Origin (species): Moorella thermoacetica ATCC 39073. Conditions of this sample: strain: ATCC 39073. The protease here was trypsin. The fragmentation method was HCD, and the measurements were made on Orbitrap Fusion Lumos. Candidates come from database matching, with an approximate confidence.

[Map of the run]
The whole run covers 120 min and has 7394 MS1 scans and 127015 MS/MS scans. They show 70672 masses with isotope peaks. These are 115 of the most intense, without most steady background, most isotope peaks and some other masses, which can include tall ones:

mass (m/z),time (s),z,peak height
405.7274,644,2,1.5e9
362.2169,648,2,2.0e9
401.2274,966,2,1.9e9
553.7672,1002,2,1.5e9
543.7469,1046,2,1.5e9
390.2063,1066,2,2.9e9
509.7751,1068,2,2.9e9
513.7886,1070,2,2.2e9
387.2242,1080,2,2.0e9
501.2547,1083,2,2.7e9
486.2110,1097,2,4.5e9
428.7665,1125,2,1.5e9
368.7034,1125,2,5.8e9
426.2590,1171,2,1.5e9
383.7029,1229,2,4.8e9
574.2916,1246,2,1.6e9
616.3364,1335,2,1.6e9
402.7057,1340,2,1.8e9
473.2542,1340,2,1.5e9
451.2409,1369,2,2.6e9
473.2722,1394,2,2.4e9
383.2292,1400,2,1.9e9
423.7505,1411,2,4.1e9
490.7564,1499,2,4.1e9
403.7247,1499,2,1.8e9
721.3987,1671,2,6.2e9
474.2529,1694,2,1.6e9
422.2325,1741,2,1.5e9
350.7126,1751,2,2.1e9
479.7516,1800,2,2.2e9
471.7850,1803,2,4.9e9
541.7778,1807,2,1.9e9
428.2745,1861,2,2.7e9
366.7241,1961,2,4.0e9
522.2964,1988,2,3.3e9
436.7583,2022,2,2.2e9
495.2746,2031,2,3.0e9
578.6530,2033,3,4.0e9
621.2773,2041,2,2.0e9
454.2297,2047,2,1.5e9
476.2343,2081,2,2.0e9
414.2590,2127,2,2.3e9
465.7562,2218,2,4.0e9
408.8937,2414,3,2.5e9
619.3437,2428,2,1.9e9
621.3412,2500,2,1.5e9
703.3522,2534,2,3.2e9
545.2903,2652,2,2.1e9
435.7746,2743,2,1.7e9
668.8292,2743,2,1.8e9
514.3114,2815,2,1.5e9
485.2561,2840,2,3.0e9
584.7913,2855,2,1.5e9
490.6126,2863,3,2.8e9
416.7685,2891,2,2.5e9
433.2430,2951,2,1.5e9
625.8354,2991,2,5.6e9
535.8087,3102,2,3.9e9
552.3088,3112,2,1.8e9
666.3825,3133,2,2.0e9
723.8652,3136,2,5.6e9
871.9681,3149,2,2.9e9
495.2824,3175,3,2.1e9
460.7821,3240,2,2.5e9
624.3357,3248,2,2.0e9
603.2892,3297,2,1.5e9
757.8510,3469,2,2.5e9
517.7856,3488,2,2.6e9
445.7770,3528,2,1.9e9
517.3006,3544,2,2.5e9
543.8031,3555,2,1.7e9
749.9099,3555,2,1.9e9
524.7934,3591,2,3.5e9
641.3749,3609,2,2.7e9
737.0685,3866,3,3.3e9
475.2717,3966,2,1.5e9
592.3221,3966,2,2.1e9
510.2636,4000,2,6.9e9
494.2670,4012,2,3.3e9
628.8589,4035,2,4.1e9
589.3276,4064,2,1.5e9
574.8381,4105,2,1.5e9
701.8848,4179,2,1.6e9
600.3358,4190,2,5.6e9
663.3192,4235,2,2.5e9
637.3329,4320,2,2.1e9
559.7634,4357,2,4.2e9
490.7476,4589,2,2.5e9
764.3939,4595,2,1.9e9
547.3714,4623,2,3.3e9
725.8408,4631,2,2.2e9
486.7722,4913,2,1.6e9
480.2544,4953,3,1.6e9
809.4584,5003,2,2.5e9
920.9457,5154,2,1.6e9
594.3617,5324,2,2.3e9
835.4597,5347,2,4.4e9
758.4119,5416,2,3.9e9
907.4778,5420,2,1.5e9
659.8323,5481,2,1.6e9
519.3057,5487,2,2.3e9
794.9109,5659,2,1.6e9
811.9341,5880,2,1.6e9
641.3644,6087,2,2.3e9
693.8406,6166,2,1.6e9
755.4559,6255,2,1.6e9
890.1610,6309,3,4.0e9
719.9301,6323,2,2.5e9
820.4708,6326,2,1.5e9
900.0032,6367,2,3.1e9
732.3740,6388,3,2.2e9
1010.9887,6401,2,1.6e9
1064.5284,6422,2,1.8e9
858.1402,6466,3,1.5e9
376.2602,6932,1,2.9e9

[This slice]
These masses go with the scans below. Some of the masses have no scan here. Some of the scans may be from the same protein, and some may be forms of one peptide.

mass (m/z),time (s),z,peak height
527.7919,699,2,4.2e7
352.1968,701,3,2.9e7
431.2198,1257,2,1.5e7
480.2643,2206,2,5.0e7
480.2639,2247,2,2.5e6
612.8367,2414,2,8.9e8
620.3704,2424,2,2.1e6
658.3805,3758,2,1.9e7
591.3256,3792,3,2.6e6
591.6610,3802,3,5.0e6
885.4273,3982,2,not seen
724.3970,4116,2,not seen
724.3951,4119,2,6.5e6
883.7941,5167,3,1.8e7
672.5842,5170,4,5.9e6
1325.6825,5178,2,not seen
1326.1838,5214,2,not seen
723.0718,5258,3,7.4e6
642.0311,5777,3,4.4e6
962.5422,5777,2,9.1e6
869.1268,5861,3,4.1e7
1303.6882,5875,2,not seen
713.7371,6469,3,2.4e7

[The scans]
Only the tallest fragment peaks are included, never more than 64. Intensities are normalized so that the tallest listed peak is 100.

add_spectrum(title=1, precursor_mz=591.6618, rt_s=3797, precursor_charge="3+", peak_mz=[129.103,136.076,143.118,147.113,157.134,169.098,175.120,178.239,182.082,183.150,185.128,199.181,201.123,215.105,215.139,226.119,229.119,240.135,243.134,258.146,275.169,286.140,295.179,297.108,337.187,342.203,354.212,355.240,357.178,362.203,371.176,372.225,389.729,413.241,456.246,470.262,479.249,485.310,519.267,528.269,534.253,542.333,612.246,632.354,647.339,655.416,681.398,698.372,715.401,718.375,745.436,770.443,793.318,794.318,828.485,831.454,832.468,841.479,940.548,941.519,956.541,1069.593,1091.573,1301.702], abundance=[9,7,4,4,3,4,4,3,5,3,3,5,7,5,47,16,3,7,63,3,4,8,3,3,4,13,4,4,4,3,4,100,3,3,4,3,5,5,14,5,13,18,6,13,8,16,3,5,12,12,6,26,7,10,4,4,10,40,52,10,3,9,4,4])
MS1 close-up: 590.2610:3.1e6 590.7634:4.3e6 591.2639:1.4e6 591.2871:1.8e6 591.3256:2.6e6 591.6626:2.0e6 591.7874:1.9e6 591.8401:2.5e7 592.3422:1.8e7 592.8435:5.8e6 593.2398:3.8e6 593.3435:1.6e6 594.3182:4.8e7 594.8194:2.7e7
Peptide: VDAGKPLPYLALGDTNK at M+1
Match confidence: very high
Other possibilities: -
Protein: Peptidase S1 and S6, chymotrypsin/Hap (Moth_0736, Q2RKI5)
Fragment matches: 129.103: y1-H2O; 136.076: imm. Y; 147.113: y1; 215.105: b2; 258.146: a3; 286.140: b3; 362.203: y3; 389.729: b8²⁺; 534.253: y5; 647.339: y6; 681.398: b7; 715.401: y13²⁺; 718.375: y7; 770.443: y15-H2O²⁺; 831.454: y8; 941.519: b9; 1091.573: y10; 1301.702: y12

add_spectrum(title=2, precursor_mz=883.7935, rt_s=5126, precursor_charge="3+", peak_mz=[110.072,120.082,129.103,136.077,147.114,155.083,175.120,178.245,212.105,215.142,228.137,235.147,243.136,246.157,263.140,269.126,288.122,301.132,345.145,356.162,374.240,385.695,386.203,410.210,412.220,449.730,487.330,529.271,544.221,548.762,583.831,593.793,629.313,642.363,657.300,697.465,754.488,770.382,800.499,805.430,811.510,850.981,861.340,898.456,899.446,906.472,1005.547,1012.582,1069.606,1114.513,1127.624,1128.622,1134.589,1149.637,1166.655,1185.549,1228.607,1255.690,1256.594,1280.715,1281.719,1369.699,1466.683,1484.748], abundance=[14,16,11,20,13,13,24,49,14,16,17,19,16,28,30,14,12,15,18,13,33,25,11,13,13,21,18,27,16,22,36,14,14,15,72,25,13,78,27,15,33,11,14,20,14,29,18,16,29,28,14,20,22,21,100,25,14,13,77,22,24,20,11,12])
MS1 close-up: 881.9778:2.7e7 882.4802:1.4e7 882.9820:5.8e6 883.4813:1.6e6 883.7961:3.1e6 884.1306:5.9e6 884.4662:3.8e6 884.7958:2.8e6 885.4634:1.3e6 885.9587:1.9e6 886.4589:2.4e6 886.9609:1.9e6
Peptide: HYENLLQTDAAINPGNSGGPLLNLK
Match confidence: very high
Other possibilities: -
Protein: Peptidase S1 and S6, chymotrypsin/Hap (Moth_0736, Q2RKI5)
Fragment matches: 110.072: imm. H; 129.103: y1-H2O; 136.077: imm. Y; 147.114: y1; 155.083: internal PG; 212.105: internal NP; 228.137: internal NL; 269.126: internal NPG; 288.122: internal TDA; 301.132: b2; 345.145: internal QTD; 356.162: internal PGNS; 374.240: y3; 385.695: b6²⁺; 449.730: b7²⁺; 487.330: y4; 544.221: b4; 548.762: b9-H2O²⁺; 583.831: y12²⁺; 657.300: b5; 697.465: y6; 754.488: y7; 770.382: b6; 811.510: y8; 898.456: b7; 1012.582: y10; 1069.606: y11; 1114.513: b9; 1149.637: y12-NH3; 1166.655: y12; 1185.549: b10; 1228.607: a11; 1256.594: b11; 1280.715: y13; 1281.719: y13 13C; 1369.699: b12; 1466.683: b13-NH3
Probably mixed in: LEADGFEVTYLPADAR (2+), giving 175.120: y1; 243.136: b2; 246.157: y2; 642.363: y6; 805.430: y7; 906.472: y8; 1005.547: y9; 1134.589: y10

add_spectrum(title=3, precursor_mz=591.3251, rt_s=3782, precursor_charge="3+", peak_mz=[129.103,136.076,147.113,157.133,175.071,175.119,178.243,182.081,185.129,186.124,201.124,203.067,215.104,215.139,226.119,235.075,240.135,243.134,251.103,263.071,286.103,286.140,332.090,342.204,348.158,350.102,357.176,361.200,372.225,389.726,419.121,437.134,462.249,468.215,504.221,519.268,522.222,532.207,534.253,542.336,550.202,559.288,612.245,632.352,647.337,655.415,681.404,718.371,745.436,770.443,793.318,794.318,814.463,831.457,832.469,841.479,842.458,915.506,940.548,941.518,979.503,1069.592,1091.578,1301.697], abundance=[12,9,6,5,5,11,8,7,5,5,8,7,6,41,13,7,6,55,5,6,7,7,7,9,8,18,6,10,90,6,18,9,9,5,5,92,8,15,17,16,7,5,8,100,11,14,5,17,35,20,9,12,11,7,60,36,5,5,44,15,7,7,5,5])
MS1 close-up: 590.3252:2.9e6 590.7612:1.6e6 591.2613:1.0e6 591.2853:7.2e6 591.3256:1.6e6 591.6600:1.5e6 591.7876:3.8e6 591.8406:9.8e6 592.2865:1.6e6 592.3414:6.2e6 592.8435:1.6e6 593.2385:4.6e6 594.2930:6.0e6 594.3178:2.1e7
Peptide: VDAGKPLPYLALGDTNK
Match confidence: high
Other possibilities: -
Protein: Peptidase S1 and S6, chymotrypsin/Hap (Moth_0736, Q2RKI5)
Fragment matches: 129.103: y1-H2O; 136.076: imm. Y; 147.113: y1; 215.104: b2; 286.140: b3; 389.726: b8²⁺; 462.249: b9-H2O²⁺; 534.253: y5; 647.337: y6; 681.404: b7; 718.371: y7; 770.443: y15-H2O²⁺; 831.457: y8; 941.518: b9; 1091.578: y10; 1301.697: y12
Probably mixed in: SDM[Oxidation]SLIGTWR (2+), giving 175.119: y1; 203.067: b2; 350.102: b3; 361.200: y2; 437.134: b4; 519.268: y4; 632.352: y5; 745.436: y6; 832.469: y7; 979.503: y8

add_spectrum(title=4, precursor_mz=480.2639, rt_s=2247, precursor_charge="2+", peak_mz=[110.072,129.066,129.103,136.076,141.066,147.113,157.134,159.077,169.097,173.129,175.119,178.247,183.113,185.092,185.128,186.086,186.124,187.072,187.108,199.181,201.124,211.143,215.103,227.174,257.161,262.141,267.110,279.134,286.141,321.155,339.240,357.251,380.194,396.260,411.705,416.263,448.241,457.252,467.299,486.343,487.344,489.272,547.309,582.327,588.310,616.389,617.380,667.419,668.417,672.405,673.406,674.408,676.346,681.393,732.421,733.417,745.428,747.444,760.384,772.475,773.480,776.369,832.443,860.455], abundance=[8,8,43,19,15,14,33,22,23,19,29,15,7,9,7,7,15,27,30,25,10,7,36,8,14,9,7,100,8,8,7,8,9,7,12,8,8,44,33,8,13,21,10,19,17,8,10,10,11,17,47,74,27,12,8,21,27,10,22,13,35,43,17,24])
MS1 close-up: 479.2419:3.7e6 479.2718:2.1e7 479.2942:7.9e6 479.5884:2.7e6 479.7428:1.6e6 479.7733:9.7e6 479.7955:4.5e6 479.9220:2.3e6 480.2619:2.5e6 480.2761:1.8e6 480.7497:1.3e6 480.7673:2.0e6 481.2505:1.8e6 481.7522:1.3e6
Relative to scan 3, this peptide measures about 812.44 Da lighter. Recurring here: scan 3's b2, b3 and b7. Shifted by that mass: scan 3's y10 to 279.134 (y2 here).
Peptide: VDAGKPLPY
Match confidence: very high
Other possibilities: -
Protein: Peptidase S1 and S6, chymotrypsin/Hap (Moth_0736, Q2RKI5)
Fragment matches: 136.076: imm. Y; 187.108: a2; 215.103: b2; 257.161: internal AGK; 279.134: y2; 286.141: b3; 339.240: internal KPL; 396.260: internal GKPL; 489.272: y4; 681.393: b7; 745.428: y7; 860.455: y8

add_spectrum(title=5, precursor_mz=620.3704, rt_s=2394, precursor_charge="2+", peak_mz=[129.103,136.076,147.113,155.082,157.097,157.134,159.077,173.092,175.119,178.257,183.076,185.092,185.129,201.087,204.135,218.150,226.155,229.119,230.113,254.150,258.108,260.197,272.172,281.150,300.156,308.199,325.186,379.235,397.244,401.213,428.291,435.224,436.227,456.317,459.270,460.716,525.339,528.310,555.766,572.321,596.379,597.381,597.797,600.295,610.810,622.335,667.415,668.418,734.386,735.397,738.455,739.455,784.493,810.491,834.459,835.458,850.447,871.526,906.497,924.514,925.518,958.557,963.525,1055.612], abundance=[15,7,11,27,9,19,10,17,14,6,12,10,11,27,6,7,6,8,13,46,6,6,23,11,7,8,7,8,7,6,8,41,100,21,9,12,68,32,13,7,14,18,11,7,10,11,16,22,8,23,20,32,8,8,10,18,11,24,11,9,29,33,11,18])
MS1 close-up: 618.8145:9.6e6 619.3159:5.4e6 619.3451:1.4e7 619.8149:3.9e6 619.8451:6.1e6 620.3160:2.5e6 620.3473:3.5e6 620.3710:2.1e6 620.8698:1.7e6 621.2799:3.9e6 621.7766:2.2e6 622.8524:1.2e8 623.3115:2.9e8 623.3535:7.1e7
Peptide: AIPSSTVQPVLK
Match confidence: very high
Other possibilities: -
Protein: Peptidase S1 and S6, chymotrypsin/Hap (Moth_0736, Q2RKI5)
Fragment matches: 129.103: y1-H2O; 147.113: y1; 157.134: a2; 185.129: b2; 260.197: y2; 456.317: y4; 528.310: y10²⁺; 784.493: y7; 871.526: y8; 958.557: y9; 963.525: b10-NH3; 1055.612: y10

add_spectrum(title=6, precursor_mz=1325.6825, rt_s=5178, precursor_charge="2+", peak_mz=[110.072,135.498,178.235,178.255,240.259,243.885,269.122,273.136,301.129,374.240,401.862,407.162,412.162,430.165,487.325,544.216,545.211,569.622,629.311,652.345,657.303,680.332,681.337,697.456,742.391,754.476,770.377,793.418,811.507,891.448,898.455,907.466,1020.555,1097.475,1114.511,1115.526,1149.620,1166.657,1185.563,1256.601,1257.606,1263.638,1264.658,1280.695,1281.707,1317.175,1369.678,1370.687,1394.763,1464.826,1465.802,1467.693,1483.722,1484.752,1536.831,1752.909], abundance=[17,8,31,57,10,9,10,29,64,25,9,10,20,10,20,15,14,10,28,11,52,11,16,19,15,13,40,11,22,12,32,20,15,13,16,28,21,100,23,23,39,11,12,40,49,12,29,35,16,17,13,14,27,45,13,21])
Against scan 2, the neutral mass is about 0.99 Da heavier. The peaks in common include scan 2's b11, b12, y3, y4, y6, y7, y8 and y12.
Peptide: HYENLLQTDAAIN[Deamidated]PGNSGGPLLNLK
Match confidence: low
Other possibilities: HYENLLQTDAAINPGNSGGPLLNLK at M+1 - very low; HYENLLQTDAAINPGN[Deamidated]SGGPLLNLK - very low
Protein: Peptidase S1 and S6, chymotrypsin/Hap (Moth_0736, Q2RKI5)
Fragment matches (first sequence): 110.072: imm. H; 269.122: internal PGN; 273.136: a2; 301.129: b2; 374.240: y3; 412.162: b3-H2O; 430.165: b3; 487.325: y4; 544.216: b4; 657.303: b5; 697.456: y6; 742.391: a6; 754.476: y7; 770.377: b6; 811.507: y8; 898.455: b7; 1097.475: b9-NH3; 1114.511: b9; 1149.620: y12-NH3; 1166.657: y12; 1185.563: b10; 1256.601: b11; 1264.658: y13-NH3; 1317.175: precursor-NH3²⁺; 1369.678: b12; 1370.687: b12 13C; 1394.763: y14; 1465.802: y15; 1467.693: b13-NH3; 1536.831: y16; 1752.909: y18

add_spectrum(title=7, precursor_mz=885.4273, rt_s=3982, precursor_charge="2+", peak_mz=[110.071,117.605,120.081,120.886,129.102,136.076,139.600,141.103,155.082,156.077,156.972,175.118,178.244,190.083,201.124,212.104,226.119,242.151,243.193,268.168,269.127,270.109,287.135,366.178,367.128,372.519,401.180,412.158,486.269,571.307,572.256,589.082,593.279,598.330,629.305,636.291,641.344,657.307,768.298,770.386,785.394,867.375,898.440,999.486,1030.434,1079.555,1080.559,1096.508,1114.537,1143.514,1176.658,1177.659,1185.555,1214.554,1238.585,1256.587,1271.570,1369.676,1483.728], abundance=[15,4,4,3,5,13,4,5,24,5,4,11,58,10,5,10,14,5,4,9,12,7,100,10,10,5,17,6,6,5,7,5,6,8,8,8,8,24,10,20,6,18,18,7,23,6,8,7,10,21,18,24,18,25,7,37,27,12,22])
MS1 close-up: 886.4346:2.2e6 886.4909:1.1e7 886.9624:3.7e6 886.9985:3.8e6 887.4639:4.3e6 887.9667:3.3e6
Against scan 2, this peptide measures about 879.52 Da lighter. Recurring here: that scan's b5, b6, b7, b9, b10, b11 and b12. Moved by the same mass: that scan's y11 to 190.083 (y2 here), y12 to 287.135 (y3 here).
Peptide: HYENLLQTDAAINPGN
Match confidence: very high
Other possibilities: -
Protein: Peptidase S1 and S6, chymotrypsin/Hap (Moth_0736, Q2RKI5)
Fragment matches: 110.071: imm. H; 136.076: imm. Y; 155.082: internal PG; 190.083: y2; 212.104: internal NP; 242.151: internal LQ; 269.127: y3-H2O; 270.109: y3-NH3; 287.135: y3; 401.180: y4; 412.158: b3-H2O; 593.279: b10²⁺; 629.305: a5; 657.307: b5; 770.386: b6; 898.440: b7; 999.486: b8; 1096.508: b9-H2O; 1114.537: b9; 1185.555: b10; 1238.585: b11-H2O; 1256.587: b11; 1369.676: b12; 1483.728: b13

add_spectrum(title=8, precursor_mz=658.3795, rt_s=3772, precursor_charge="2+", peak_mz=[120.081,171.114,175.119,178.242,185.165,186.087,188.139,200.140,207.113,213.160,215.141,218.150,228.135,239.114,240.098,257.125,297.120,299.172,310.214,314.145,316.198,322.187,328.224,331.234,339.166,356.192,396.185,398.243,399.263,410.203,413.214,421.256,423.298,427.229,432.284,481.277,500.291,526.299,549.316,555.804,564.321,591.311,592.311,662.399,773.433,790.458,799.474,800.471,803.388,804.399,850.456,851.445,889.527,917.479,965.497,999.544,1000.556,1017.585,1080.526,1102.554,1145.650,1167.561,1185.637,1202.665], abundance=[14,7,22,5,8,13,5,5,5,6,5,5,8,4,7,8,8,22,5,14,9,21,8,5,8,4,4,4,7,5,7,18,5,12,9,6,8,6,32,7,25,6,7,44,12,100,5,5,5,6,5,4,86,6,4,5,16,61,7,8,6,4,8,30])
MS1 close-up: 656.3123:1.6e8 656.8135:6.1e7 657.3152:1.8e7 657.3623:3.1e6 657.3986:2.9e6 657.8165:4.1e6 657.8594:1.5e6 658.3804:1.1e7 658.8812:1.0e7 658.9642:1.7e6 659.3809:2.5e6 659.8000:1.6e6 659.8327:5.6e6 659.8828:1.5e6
Peptide: IGQQVQLQVFR
Match confidence: very high
Other possibilities: -
Protein: Peptidase S1 and S6, chymotrypsin/Hap (Moth_0736, Q2RKI5)
Fragment matches: 120.081: imm. F; 171.114: b2; 175.119: y1; 186.087: internal GQ; 200.140: internal QV-CO; 228.135: internal QV; 257.125: internal QQ; 299.172: b3; 314.145: internal GQQ; 322.187: y2; 356.192: internal QQV; 410.203: b4-NH3; 413.214: internal GQQV; 421.256: y3; 427.229: b4; 526.299: b5; 549.316: y4; 662.399: y5; 773.433: y6-NH3; 790.458: y6; 889.527: y7; 1000.556: y8-NH3; 1017.585: y8; 1145.650: y9; 1185.637: y10-NH3; 1202.665: y10

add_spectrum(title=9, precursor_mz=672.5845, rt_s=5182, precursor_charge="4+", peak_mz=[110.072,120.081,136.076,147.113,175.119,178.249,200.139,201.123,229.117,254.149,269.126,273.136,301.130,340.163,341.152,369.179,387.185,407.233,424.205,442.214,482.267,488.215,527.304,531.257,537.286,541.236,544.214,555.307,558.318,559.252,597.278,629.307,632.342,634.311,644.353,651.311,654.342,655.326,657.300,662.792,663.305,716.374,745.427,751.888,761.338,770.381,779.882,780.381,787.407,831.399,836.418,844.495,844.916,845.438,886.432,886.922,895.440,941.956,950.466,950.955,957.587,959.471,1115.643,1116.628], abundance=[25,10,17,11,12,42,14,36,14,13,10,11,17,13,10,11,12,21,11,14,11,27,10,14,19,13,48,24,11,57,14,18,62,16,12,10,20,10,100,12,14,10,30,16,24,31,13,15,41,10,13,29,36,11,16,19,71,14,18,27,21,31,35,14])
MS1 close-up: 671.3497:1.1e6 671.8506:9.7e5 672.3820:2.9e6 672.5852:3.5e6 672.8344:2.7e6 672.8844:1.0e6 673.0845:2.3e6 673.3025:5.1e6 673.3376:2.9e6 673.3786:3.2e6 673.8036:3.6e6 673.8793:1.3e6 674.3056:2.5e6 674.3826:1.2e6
Peptide: not identified

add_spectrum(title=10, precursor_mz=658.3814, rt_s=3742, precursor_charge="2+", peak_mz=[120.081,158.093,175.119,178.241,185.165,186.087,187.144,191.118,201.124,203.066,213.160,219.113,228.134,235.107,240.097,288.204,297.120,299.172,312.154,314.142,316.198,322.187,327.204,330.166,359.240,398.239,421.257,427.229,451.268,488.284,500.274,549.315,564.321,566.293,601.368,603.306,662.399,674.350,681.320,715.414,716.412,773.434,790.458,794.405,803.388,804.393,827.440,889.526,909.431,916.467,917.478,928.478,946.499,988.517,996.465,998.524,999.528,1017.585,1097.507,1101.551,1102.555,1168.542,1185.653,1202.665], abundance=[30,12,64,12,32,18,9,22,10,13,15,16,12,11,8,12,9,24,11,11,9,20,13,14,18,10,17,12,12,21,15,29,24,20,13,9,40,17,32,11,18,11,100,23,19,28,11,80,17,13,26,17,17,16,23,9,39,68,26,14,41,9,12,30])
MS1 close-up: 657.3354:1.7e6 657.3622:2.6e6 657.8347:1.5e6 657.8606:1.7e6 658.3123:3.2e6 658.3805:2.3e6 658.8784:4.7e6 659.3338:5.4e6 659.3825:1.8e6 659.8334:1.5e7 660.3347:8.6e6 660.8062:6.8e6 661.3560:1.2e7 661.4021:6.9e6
The same precursor as scan 8. Recurring here: scan 8's y2, y3, y4, y5, y6, y7, y8 and y10.
Peptide: IGQQVQLQVFR
Match confidence: very high
Other possibilities: -
Protein: Peptidase S1 and S6, chymotrypsin/Hap (Moth_0736, Q2RKI5)
Fragment matches: 120.081: imm. F; 158.093: y1-NH3; 175.119: y1; 299.172: b3; 322.187: y2; 421.257: y3; 427.229: b4; 488.284: internal LQVF; 549.315: y4; 662.399: y5; 773.434: y6-NH3; 790.458: y6; 889.526: y7; 1017.585: y8; 1202.665: y10
Probably mixed in: VINALEAGEELR (2+), giving 213.160: b2; 288.204: y2; 327.204: b3; 398.239: b4; 603.306: y5; 674.350: y6; 803.388: y7; 1101.551: y10

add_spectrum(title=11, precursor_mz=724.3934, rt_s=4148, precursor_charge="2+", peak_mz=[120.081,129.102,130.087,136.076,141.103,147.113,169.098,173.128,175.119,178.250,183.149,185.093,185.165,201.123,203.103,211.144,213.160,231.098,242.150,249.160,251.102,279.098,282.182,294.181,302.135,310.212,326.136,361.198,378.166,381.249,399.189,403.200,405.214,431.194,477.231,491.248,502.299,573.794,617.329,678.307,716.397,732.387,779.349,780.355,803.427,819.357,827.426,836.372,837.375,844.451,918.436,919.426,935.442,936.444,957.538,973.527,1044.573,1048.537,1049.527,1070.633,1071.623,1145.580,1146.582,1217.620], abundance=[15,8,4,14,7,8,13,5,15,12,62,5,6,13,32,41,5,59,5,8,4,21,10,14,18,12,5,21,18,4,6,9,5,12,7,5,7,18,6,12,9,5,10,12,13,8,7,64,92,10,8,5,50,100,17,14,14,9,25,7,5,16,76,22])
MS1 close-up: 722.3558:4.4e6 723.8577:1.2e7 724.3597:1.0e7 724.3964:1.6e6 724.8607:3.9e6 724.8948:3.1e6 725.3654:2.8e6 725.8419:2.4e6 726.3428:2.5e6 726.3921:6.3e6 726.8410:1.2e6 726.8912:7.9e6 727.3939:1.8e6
Peptide: YDVILQVDGQAVK
Match confidence: high
Other possibilities: -
Protein: Peptidase S1 and S6, chymotrypsin/Hap (Moth_0736, Q2RKI5)
Fragment matches: 129.102: y1-H2O; 130.087: y1-NH3; 136.076: imm. Y; 147.113: y1; 251.102: a2; 279.098: b2; 378.166: b3; 491.248: b4; 502.299: y5; 617.329: y6; 716.397: y7; 732.387: b6; 827.426: y8-NH3; 844.451: y8; 957.538: y9; 1070.633: y10
Probably mixed in: TEAPIVGTGMEWR (2+), giving 175.119: y1; 231.098: b2; 302.135: b3; 361.198: y2; 399.189: b4; 678.307: y5; 779.349: y6; 836.372: y7; 935.442: y8; 1145.580: y10

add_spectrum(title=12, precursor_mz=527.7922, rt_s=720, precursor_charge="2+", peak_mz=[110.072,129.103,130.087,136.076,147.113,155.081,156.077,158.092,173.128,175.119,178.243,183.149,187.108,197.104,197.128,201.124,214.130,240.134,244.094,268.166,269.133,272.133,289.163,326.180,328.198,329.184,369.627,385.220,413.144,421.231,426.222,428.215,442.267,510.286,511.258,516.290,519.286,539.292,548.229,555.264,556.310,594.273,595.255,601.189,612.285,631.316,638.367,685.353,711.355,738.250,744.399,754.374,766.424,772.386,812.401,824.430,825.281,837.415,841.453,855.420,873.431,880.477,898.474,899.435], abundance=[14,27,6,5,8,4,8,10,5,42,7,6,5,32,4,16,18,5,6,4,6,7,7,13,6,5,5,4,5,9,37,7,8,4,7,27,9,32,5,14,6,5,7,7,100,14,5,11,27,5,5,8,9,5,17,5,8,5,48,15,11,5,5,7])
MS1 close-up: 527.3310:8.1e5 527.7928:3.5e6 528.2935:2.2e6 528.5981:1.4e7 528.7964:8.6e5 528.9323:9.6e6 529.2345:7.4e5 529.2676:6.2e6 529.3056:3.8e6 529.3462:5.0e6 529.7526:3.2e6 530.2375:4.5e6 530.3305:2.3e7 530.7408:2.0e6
Peptide: GRPIDVQNR
Match confidence: very high
Other possibilities: -
Protein: Peptidase S1 and S6, chymotrypsin/Hap (Moth_0736, Q2RKI5)
Fragment matches: 158.092: y1-NH3; 175.119: y1; 197.104: b2-NH3; 214.130: b2; 272.133: y2-NH3; 289.163: y2; 421.231: y7²⁺; 516.290: y4; 539.292: b5; 631.316: y5; 638.367: b6; 744.399: y6; 766.424: b7; 824.430: y7-NH3; 841.453: y7
Probably mixed in: KEALNESTVGEGGHR (3+), giving 329.184: b3; 426.222: y4; 442.267: b4; 555.264: y5; 556.310: b5; 612.285: y6; 685.353: b6; 711.355: y7; 772.386: b7; 812.401: y8; 873.431: b8; 899.435: y9

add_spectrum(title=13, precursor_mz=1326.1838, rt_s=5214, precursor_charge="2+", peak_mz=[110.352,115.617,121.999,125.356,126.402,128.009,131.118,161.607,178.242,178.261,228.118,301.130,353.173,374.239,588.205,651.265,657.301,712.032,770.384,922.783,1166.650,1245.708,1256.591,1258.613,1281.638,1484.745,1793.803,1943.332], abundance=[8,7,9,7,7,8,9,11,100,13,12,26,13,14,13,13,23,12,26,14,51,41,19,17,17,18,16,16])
Peptide: HYENLLQTDAAINPGNSGGPLLNLK at M+2
Match confidence: low
Other possibilities: HYENLLQTDAAIN[Deamidated]PGNSGGPLLNLK at M+1 - very low
A deamidated peptide is hard to tell from a heavier isotope of the unmodified one.
Protein: Peptidase S1 and S6, chymotrypsin/Hap (Moth_0736, Q2RKI5)
Fragment matches (first sequence): 301.130: b2; 374.239: y3; 657.301: b5; 770.384: b6; 1166.650: y12; 1256.591: b11

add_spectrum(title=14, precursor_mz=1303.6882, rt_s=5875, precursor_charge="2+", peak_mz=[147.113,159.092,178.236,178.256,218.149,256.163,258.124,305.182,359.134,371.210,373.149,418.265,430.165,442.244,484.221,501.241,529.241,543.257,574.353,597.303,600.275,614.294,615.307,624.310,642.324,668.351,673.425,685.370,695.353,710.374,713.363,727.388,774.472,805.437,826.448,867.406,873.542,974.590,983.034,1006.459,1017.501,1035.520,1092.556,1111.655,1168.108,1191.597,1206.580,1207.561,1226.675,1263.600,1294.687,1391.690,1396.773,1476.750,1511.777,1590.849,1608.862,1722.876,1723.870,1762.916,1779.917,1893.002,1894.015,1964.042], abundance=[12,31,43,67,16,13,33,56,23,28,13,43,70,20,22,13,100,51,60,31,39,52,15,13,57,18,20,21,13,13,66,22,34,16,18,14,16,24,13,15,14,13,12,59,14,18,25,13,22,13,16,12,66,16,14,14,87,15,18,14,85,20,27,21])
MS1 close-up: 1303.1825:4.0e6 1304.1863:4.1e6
Peptide: VGDWAIAIGNPDGLDHTVTVGVISAK at M+1
Match confidence: very high
Other possibilities: -
Protein: Peptidase S1 and S6, chymotrypsin/Hap (Moth_0736, Q2RKI5)
Fragment matches: 147.113: y1; 159.092: imm. W; 218.149: y2; 256.163: internal AIA; 258.124: internal WA; 305.182: y3; 359.134: internal GDW; 371.210: internal WAI; 373.149: internal DWA; 418.265: y4; 442.244: internal WAIA; 529.241: b5; 574.353: y6; 624.310: b6-H2O; 642.324: b6; 673.425: y7; 685.370: a7; 695.353: b7-H2O; 713.363: b7; 774.472: y8; 826.448: b8; 873.542: y9; 974.590: y10; 1111.655: y11; 1226.675: y12; 1396.773: y14; 1590.849: y16-H2O; 1608.862: y16; 1762.916: y18-NH3; 1779.917: y18; 1893.002: y19; 1894.015: y19 13C; 1964.042: y20

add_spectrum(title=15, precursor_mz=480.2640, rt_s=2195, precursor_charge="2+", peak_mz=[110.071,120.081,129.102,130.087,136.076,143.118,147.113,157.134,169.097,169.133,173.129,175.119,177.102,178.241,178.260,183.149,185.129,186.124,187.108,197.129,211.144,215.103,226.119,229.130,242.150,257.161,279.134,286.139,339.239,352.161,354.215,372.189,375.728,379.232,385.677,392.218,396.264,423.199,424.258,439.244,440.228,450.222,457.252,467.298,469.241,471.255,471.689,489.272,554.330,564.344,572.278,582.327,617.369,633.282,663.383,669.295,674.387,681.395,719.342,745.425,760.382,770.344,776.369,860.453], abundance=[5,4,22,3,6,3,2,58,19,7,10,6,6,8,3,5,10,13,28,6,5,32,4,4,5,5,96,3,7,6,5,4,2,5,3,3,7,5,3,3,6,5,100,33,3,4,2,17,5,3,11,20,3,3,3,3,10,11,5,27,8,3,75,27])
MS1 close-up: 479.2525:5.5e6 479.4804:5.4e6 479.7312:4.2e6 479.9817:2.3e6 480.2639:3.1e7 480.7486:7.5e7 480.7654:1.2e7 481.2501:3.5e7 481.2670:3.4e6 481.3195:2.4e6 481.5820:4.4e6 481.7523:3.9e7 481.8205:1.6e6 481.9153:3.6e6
The same precursor as scan 4. Recurring here: scan 4's b2, b3, b7, y2, y4, y7 and y8.
Peptide: VDAGKPLPY
Match confidence: very high
Other possibilities: -
Protein: Peptidase S1 and S6, chymotrypsin/Hap (Moth_0736, Q2RKI5)
Fragment matches: 136.076: imm. Y; 187.108: a2; 215.103: b2; 257.161: internal AGK; 279.134: y2; 286.139: b3; 339.239: internal KPL; 354.215: internal AGKP; 372.189: internal DAGK; 392.218: y3; 471.255: b5; 489.272: y4; 617.369: y5; 663.383: b7-H2O; 674.387: y6; 681.395: b7; 745.425: y7; 860.453: y8

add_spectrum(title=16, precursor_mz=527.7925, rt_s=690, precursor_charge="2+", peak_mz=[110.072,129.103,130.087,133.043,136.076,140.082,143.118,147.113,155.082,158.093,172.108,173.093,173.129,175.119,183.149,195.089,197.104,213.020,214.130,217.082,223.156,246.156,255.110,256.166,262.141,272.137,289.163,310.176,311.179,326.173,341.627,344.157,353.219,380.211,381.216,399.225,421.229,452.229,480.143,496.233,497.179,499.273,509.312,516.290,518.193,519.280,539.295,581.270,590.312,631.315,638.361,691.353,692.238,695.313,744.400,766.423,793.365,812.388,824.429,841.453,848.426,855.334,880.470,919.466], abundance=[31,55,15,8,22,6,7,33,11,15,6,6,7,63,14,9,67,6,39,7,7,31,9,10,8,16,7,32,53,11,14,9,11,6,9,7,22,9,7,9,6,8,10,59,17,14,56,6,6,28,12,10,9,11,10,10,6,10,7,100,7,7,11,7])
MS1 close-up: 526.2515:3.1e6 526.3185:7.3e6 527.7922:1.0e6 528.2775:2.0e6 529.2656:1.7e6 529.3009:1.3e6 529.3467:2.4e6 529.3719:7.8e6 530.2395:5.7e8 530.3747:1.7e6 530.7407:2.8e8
Same precursor as scan 12 and at about the same time. Recurring here: scan 12's b7, y1, y2, y4, y5, y6, y7 and y7²⁺.
Peptide: GRPIDVQNR
Match confidence: very high
Other possibilities: -
Protein: Peptidase S1 and S6, chymotrypsin/Hap (Moth_0736, Q2RKI5)
Fragment matches: 158.093: y1-NH3; 175.119: y1; 197.104: b2-NH3; 214.130: b2; 272.137: y2-NH3; 289.163: y2; 311.179: b3; 326.173: internal PID; 421.229: y7²⁺; 499.273: y8²⁺; 516.290: y4; 519.280: precursor-NH3²⁺; 539.295: b5; 631.315: y5; 638.361: b6; 744.400: y6; 766.423: b7; 824.429: y7-NH3; 841.453: y7; 880.470: b8

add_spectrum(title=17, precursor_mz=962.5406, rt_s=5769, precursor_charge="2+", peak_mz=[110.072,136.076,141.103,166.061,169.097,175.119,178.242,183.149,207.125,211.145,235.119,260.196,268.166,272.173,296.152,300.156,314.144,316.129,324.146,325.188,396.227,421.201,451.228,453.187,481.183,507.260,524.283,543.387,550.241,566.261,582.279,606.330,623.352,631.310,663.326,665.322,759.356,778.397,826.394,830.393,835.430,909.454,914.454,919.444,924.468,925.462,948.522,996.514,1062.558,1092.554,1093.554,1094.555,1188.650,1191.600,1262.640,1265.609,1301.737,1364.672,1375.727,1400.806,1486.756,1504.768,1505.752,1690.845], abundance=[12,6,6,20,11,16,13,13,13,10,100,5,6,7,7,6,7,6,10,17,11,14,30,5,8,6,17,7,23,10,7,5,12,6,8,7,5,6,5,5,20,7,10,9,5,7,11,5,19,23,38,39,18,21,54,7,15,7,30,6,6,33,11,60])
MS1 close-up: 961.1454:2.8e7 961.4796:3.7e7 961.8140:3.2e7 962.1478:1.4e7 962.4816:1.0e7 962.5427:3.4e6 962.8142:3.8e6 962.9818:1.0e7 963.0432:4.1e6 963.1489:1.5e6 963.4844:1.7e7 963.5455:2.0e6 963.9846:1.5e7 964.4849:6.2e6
Peptide: PLNAQVIGADSSLDLAVLK
Match confidence: high
Other possibilities: -
Protein: Peptidase S1 and S6, chymotrypsin/Hap (Moth_0736, Q2RKI5)
Fragment matches: 183.149: a2; 211.145: b2; 260.196: y2; 325.188: b3; 396.227: b4; 507.260: b5-NH3; 524.283: b5; 543.387: y5; 606.330: b6-NH3; 623.352: b6; 1188.650: y12; 1301.737: y13; 1364.672: b14-NH3; 1400.806: y14

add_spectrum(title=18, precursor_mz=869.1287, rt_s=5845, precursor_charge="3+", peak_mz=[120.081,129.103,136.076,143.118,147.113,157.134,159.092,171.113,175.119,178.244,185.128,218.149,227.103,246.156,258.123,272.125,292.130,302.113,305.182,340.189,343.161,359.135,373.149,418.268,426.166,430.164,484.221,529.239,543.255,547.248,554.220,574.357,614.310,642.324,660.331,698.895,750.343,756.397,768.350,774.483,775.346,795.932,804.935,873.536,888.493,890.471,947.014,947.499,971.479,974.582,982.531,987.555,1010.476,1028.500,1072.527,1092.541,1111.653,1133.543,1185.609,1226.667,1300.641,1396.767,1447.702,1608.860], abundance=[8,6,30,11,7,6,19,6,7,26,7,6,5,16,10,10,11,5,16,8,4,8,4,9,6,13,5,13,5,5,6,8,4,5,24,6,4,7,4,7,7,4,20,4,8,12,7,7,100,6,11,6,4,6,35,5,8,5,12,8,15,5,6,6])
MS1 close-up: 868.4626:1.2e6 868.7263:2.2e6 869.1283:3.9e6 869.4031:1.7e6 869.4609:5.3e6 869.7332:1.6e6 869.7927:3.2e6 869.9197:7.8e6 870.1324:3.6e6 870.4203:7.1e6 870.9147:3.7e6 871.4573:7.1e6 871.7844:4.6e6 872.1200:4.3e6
Peptide: VGDWAIAIGNPDGLDHTVTVGVISAK
Match confidence: very high
Other possibilities: -
Protein: Peptidase S1 and S6, chymotrypsin/Hap (Moth_0736, Q2RKI5)
Fragment matches: 129.103: a2; 147.113: y1; 159.092: imm. W; 218.149: y2; 272.125: b3; 305.182: y3; 359.135: internal GDW; 373.149: internal DWA; 418.268: y4; 529.239: b5; 574.357: y6; 642.324: b6; 698.895: y14²⁺; 756.397: y15²⁺; 774.483: y8; 795.932: y16-H2O²⁺; 804.935: y16²⁺; 873.536: y9; 890.471: y18²⁺; 947.014: y19²⁺; 974.582: y10; 982.531: y20²⁺; 1111.653: y11; 1185.609: b24-H2O²⁺; 1226.667: y12; 1396.767: y14; 1608.860: y16
Probably mixed in: AGYFDLTPVDLGEDAR (2+), giving 175.119: y1; 246.156: y2; 292.130: b3; 547.248: y5; 660.331: y6; 971.479: y9; 1072.527: y10; 1300.641: y12; 1447.702: y13

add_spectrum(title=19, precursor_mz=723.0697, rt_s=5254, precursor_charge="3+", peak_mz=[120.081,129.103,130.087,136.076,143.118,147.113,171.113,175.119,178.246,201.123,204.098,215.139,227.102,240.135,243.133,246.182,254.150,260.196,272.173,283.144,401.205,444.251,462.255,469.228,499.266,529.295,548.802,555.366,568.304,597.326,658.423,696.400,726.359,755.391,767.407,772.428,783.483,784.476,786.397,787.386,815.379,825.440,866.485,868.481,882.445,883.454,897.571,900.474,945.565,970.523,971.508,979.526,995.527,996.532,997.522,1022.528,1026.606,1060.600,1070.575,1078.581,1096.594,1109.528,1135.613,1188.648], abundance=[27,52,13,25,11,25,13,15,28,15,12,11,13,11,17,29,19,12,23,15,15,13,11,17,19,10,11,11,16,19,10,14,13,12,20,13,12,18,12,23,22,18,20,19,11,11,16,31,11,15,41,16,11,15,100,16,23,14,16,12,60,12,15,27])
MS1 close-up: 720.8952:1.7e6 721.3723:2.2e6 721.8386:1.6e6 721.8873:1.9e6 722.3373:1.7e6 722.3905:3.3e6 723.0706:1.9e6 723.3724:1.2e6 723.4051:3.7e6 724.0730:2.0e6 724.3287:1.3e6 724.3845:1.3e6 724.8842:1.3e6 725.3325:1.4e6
Against scan 17, the neutral mass is about 243.12 Da heavier. The peaks in common include that scan's y2 and y12. Moved by the same mass: scan 17's b3 to 568.304 (b5 here), b5 to 767.407 (b7 here), b6 to 866.485 (b8 here).
Peptide: DKPLNAQVIGADSSLDLAVLK
Match confidence: very high
Other possibilities: -
Protein: Peptidase S1 and S6, chymotrypsin/Hap (Moth_0736, Q2RKI5)
Fragment matches: 129.103: y1-H2O; 130.087: y1-NH3; 147.113: y1; 227.102: b2-NH3; 260.196: y2; 568.304: b5; 658.423: y6; 755.391: b15²⁺; 767.407: b7; 866.485: b8; 945.565: y9; 1026.606: y20²⁺; 1060.600: y10; 1188.648: y12

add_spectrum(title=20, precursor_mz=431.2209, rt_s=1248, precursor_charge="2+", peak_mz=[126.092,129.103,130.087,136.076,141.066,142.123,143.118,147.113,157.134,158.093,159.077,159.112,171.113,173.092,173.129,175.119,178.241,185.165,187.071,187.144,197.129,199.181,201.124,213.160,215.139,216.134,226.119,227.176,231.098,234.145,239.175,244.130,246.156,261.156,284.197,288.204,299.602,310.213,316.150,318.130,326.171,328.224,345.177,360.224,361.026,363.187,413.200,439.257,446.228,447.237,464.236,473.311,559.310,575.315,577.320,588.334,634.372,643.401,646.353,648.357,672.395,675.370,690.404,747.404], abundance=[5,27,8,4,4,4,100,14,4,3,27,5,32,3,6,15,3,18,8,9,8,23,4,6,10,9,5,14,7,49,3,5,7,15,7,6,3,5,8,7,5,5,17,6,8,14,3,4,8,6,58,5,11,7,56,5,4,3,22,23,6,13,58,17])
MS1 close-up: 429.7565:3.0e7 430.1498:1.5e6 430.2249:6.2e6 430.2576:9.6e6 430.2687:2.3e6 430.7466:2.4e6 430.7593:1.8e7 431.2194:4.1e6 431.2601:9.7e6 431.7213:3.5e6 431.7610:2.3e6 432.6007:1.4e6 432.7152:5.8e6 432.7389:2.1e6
Peptide: DASDLVNK
Match confidence: high
Other possibilities: -
Protein: Peptidase S1 and S6, chymotrypsin/Hap (Moth_0736, Q2RKI5)
Fragment matches: 129.103: y1-H2O; 130.087: y1-NH3; 147.113: y1; 159.077: a2; 187.071: b2; 244.130: y2-NH3; 261.156: y2; 360.224: y3; 473.311: y4; 588.334: y5; 675.370: y6
Probably mixed in: AVILTESK (2+), giving 171.113: b2; 234.145: y2; 284.197: b3; 363.187: y3; 464.236: y4; 577.320: y5; 690.404: y6

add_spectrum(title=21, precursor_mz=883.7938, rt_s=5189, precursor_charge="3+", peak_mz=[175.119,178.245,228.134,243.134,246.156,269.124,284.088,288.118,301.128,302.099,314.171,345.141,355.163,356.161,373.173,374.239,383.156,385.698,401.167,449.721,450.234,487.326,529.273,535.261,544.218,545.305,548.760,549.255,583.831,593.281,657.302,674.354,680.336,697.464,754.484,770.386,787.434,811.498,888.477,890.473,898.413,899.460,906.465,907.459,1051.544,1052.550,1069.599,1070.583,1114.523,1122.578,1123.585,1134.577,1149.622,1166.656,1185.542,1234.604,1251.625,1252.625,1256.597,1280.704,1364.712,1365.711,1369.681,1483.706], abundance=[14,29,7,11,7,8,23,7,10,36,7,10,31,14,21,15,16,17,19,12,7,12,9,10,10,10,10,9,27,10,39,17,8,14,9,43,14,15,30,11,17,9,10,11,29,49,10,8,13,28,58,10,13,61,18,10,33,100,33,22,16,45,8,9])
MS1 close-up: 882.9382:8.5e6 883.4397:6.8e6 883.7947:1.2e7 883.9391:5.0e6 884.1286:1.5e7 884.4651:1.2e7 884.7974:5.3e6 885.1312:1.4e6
The same precursor as scan 2. Shared peaks include that scan's y4, y6, y7, y8, y11, y12, y12²⁺ and y13.
Peptide: HYENLLQTDAAINPGNSGGPLLNLK
Match confidence: very high
Other possibilities: -
Protein: Peptidase S1 and S6, chymotrypsin/Hap (Moth_0736, Q2RKI5)
Fragment matches: 269.124: internal NPG; 288.118: internal TDA; 301.128: b2; 345.141: internal QTD; 374.239: y3; 385.698: b6²⁺; 449.721: b7²⁺; 487.326: y4; 544.218: b4; 548.760: b9-H2O²⁺; 549.255: b9-NH3²⁺; 583.831: y12²⁺; 593.281: b10²⁺; 657.302: b5; 697.464: y6; 754.484: y7; 770.386: b6; 811.498: y8; 1069.599: y11; 1114.523: b9; 1149.622: y12-NH3; 1166.656: y12; 1185.542: b10; 1256.597: b11; 1280.704: y13; 1369.681: b12; 1483.706: b13
Probably mixed in: EGDVIEAYTIEEIQR (2+), giving 175.119: y1; 302.099: b3; 401.167: b4; 545.305: y4; 787.434: y6; 888.477: y7; 1051.544: y8; 1122.578: y9; 1251.625: y10; 1364.712: y11

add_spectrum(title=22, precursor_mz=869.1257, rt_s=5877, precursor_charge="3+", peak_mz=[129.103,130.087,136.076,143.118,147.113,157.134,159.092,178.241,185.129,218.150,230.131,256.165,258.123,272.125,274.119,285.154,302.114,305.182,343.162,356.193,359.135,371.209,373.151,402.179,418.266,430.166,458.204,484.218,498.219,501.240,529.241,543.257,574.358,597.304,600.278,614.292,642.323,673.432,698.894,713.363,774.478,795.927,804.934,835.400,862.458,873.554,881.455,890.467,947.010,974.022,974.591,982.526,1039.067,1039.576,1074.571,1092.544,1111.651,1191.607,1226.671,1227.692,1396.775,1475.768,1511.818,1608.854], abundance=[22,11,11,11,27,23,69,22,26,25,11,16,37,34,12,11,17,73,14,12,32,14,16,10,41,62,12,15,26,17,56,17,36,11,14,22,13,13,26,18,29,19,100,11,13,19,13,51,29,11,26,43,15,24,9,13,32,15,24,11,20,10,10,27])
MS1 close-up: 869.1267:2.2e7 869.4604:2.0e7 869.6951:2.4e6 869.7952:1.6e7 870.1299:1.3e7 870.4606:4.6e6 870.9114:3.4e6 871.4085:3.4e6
Same precursor as scan 18. Recurring here: that scan's y12, y14, y14²⁺, y16, y16²⁺, y18²⁺, y19²⁺ and y20²⁺.
Peptide: VGDWAIAIGNPDGLDHTVTVGVISAK
Match confidence: very high
Other possibilities: -
Protein: Peptidase S1 and S6, chymotrypsin/Hap (Moth_0736, Q2RKI5)
Fragment matches: 129.103: a2; 130.087: y1-NH3; 147.113: y1; 157.134: internal AI-CO; 159.092: imm. W; 185.129: internal AI; 218.150: y2; 230.131: internal WA-CO; 256.165: internal AIA; 258.123: internal WA; 272.125: b3; 274.119: internal DW-CO; 285.154: internal IGN; 302.114: internal DW; 305.182: y3; 356.193: internal AIGN; 359.135: internal GDW; 371.209: internal WAI; 373.151: internal DWA; 418.266: y4; 458.204: b4; 498.219: internal PDGLD; 529.241: b5; 574.358: y6; 642.323: b6; 673.432: y7; 698.894: y14²⁺; 713.363: b7; 774.478: y8; 795.927: y16-H2O²⁺; 804.934: y16²⁺; 881.455: y18-H2O²⁺; 890.467: y18²⁺; 947.010: y19²⁺; 974.022: y20-NH3²⁺; 974.591: y10; 982.526: y20²⁺; 1039.067: y21²⁺; 1039.576: y21²⁺ 13C; 1111.651: y11; 1226.671: y12; 1396.775: y14; 1511.818: y15; 1608.854: y16

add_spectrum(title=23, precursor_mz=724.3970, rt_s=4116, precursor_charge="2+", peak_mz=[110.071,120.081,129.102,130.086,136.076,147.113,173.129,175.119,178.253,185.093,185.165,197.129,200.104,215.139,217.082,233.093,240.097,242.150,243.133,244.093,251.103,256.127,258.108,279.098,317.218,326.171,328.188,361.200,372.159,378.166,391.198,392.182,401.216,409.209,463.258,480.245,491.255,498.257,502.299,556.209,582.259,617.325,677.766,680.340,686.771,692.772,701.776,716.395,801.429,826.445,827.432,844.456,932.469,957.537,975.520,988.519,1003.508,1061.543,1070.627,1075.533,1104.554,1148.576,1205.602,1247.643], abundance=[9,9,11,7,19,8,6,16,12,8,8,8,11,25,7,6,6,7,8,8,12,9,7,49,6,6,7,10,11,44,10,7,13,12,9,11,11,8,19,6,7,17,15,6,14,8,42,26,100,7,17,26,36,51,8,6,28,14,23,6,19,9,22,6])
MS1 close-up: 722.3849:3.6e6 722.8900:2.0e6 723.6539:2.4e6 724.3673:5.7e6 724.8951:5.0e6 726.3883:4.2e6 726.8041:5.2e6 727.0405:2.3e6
The same precursor as scan 11. Recurring here: scan 11's b4, y1, y5, y6, y7, y8, y9 and y10.
Peptide: YDVILQVDGQAVK
Match confidence: very high
Other possibilities: -
Protein: Peptidase S1 and S6, chymotrypsin/Hap (Moth_0736, Q2RKI5)
Fragment matches: 129.102: y1-H2O; 130.086: y1-NH3; 136.076: imm. Y; 147.113: y1; 251.103: a2; 279.098: b2; 317.218: y3; 328.188: internal DVI; 378.166: b3; 463.258: a4; 491.255: b4; 502.299: y5; 617.325: y6; 716.395: y7; 826.445: y8-H2O; 827.432: y8-NH3; 844.456: y8; 957.537: y9; 975.520: a9; 1003.508: b9; 1070.627: y10
Probably mixed in: EITTAMPAVEMVR (2+), giving 175.119: y1; 243.133: b2; 801.429: y7; 932.469: y8; 1104.554: y10; 1205.602: y11

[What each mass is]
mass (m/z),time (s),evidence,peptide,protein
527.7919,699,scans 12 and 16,GRPIDVQNR,"Peptidase S1 and S6, chymotrypsin/Hap (Q2RKI5)"
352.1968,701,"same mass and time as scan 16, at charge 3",GRPIDVQNR,"Peptidase S1 and S6, chymotrypsin/Hap (Q2RKI5)"
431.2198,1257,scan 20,DASDLVNK,"Peptidase S1 and S6, chymotrypsin/Hap (Q2RKI5)"
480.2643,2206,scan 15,VDAGKPLPY,"Peptidase S1 and S6, chymotrypsin/Hap (Q2RKI5)"
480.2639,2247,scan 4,VDAGKPLPY,"Peptidase S1 and S6, chymotrypsin/Hap (Q2RKI5)"
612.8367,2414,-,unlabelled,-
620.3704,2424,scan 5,AIPSSTVQPVLK,"Peptidase S1 and S6, chymotrypsin/Hap (Q2RKI5)"
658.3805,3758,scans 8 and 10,IGQQVQLQVFR,"Peptidase S1 and S6, chymotrypsin/Hap (Q2RKI5)"
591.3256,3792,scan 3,VDAGKPLPYLALGDTNK,"Peptidase S1 and S6, chymotrypsin/Hap (Q2RKI5)"
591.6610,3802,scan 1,VDAGKPLPYLALGDTNK at M+1,"Peptidase S1 and S6, chymotrypsin/Hap (Q2RKI5)"
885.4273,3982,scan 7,HYENLLQTDAAINPGN,"Peptidase S1 and S6, chymotrypsin/Hap (Q2RKI5)"
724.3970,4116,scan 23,YDVILQVDGQAVK,"Peptidase S1 and S6, chymotrypsin/Hap (Q2RKI5)"
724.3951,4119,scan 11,YDVILQVDGQAVK,"Peptidase S1 and S6, chymotrypsin/Hap (Q2RKI5)"
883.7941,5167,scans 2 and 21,HYENLLQTDAAINPGNSGGPLLNLK,"Peptidase S1 and S6, chymotrypsin/Hap (Q2RKI5)"
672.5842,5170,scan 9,unlabelled,-
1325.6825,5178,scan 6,HYENLLQTDAAIN[Deamidated]PGNSGGPLLNLK (modification uncertain),"Peptidase S1 and S6, chymotrypsin/Hap (Q2RKI5)"
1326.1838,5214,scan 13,HYENLLQTDAAINPGNSGGPLLNLK at M+2 (uncertain),"Peptidase S1 and S6, chymotrypsin/Hap (Q2RKI5)"
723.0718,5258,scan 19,DKPLNAQVIGADSSLDLAVLK,"Peptidase S1 and S6, chymotrypsin/Hap (Q2RKI5)"
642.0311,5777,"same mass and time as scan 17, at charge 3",PLNAQVIGADSSLDLAVLK,"Peptidase S1 and S6, chymotrypsin/Hap (Q2RKI5)"
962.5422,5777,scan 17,PLNAQVIGADSSLDLAVLK,"Peptidase S1 and S6, chymotrypsin/Hap (Q2RKI5)"
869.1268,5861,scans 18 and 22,VGDWAIAIGNPDGLDHTVTVGVISAK,"Peptidase S1 and S6, chymotrypsin/Hap (Q2RKI5)"
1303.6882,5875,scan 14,VGDWAIAIGNPDGLDHTVTVGVISAK at M+1,"Peptidase S1 and S6, chymotrypsin/Hap (Q2RKI5)"
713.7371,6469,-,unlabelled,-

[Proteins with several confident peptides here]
- Scans 1, 2, 3, 4, 5, 6, 7, 8, 10, 11, 12, 13, 14, 15, 16, 17, 18, 19, 20, 21, 22 and 23: 12 peptides of Peptidase S1 and S6, chymotrypsin/Hap (Moth_0736, Q2RKI5). These scans cover residues 148-185, 188-247, 267-278, 333-353 and 359-369 of its 386 residues.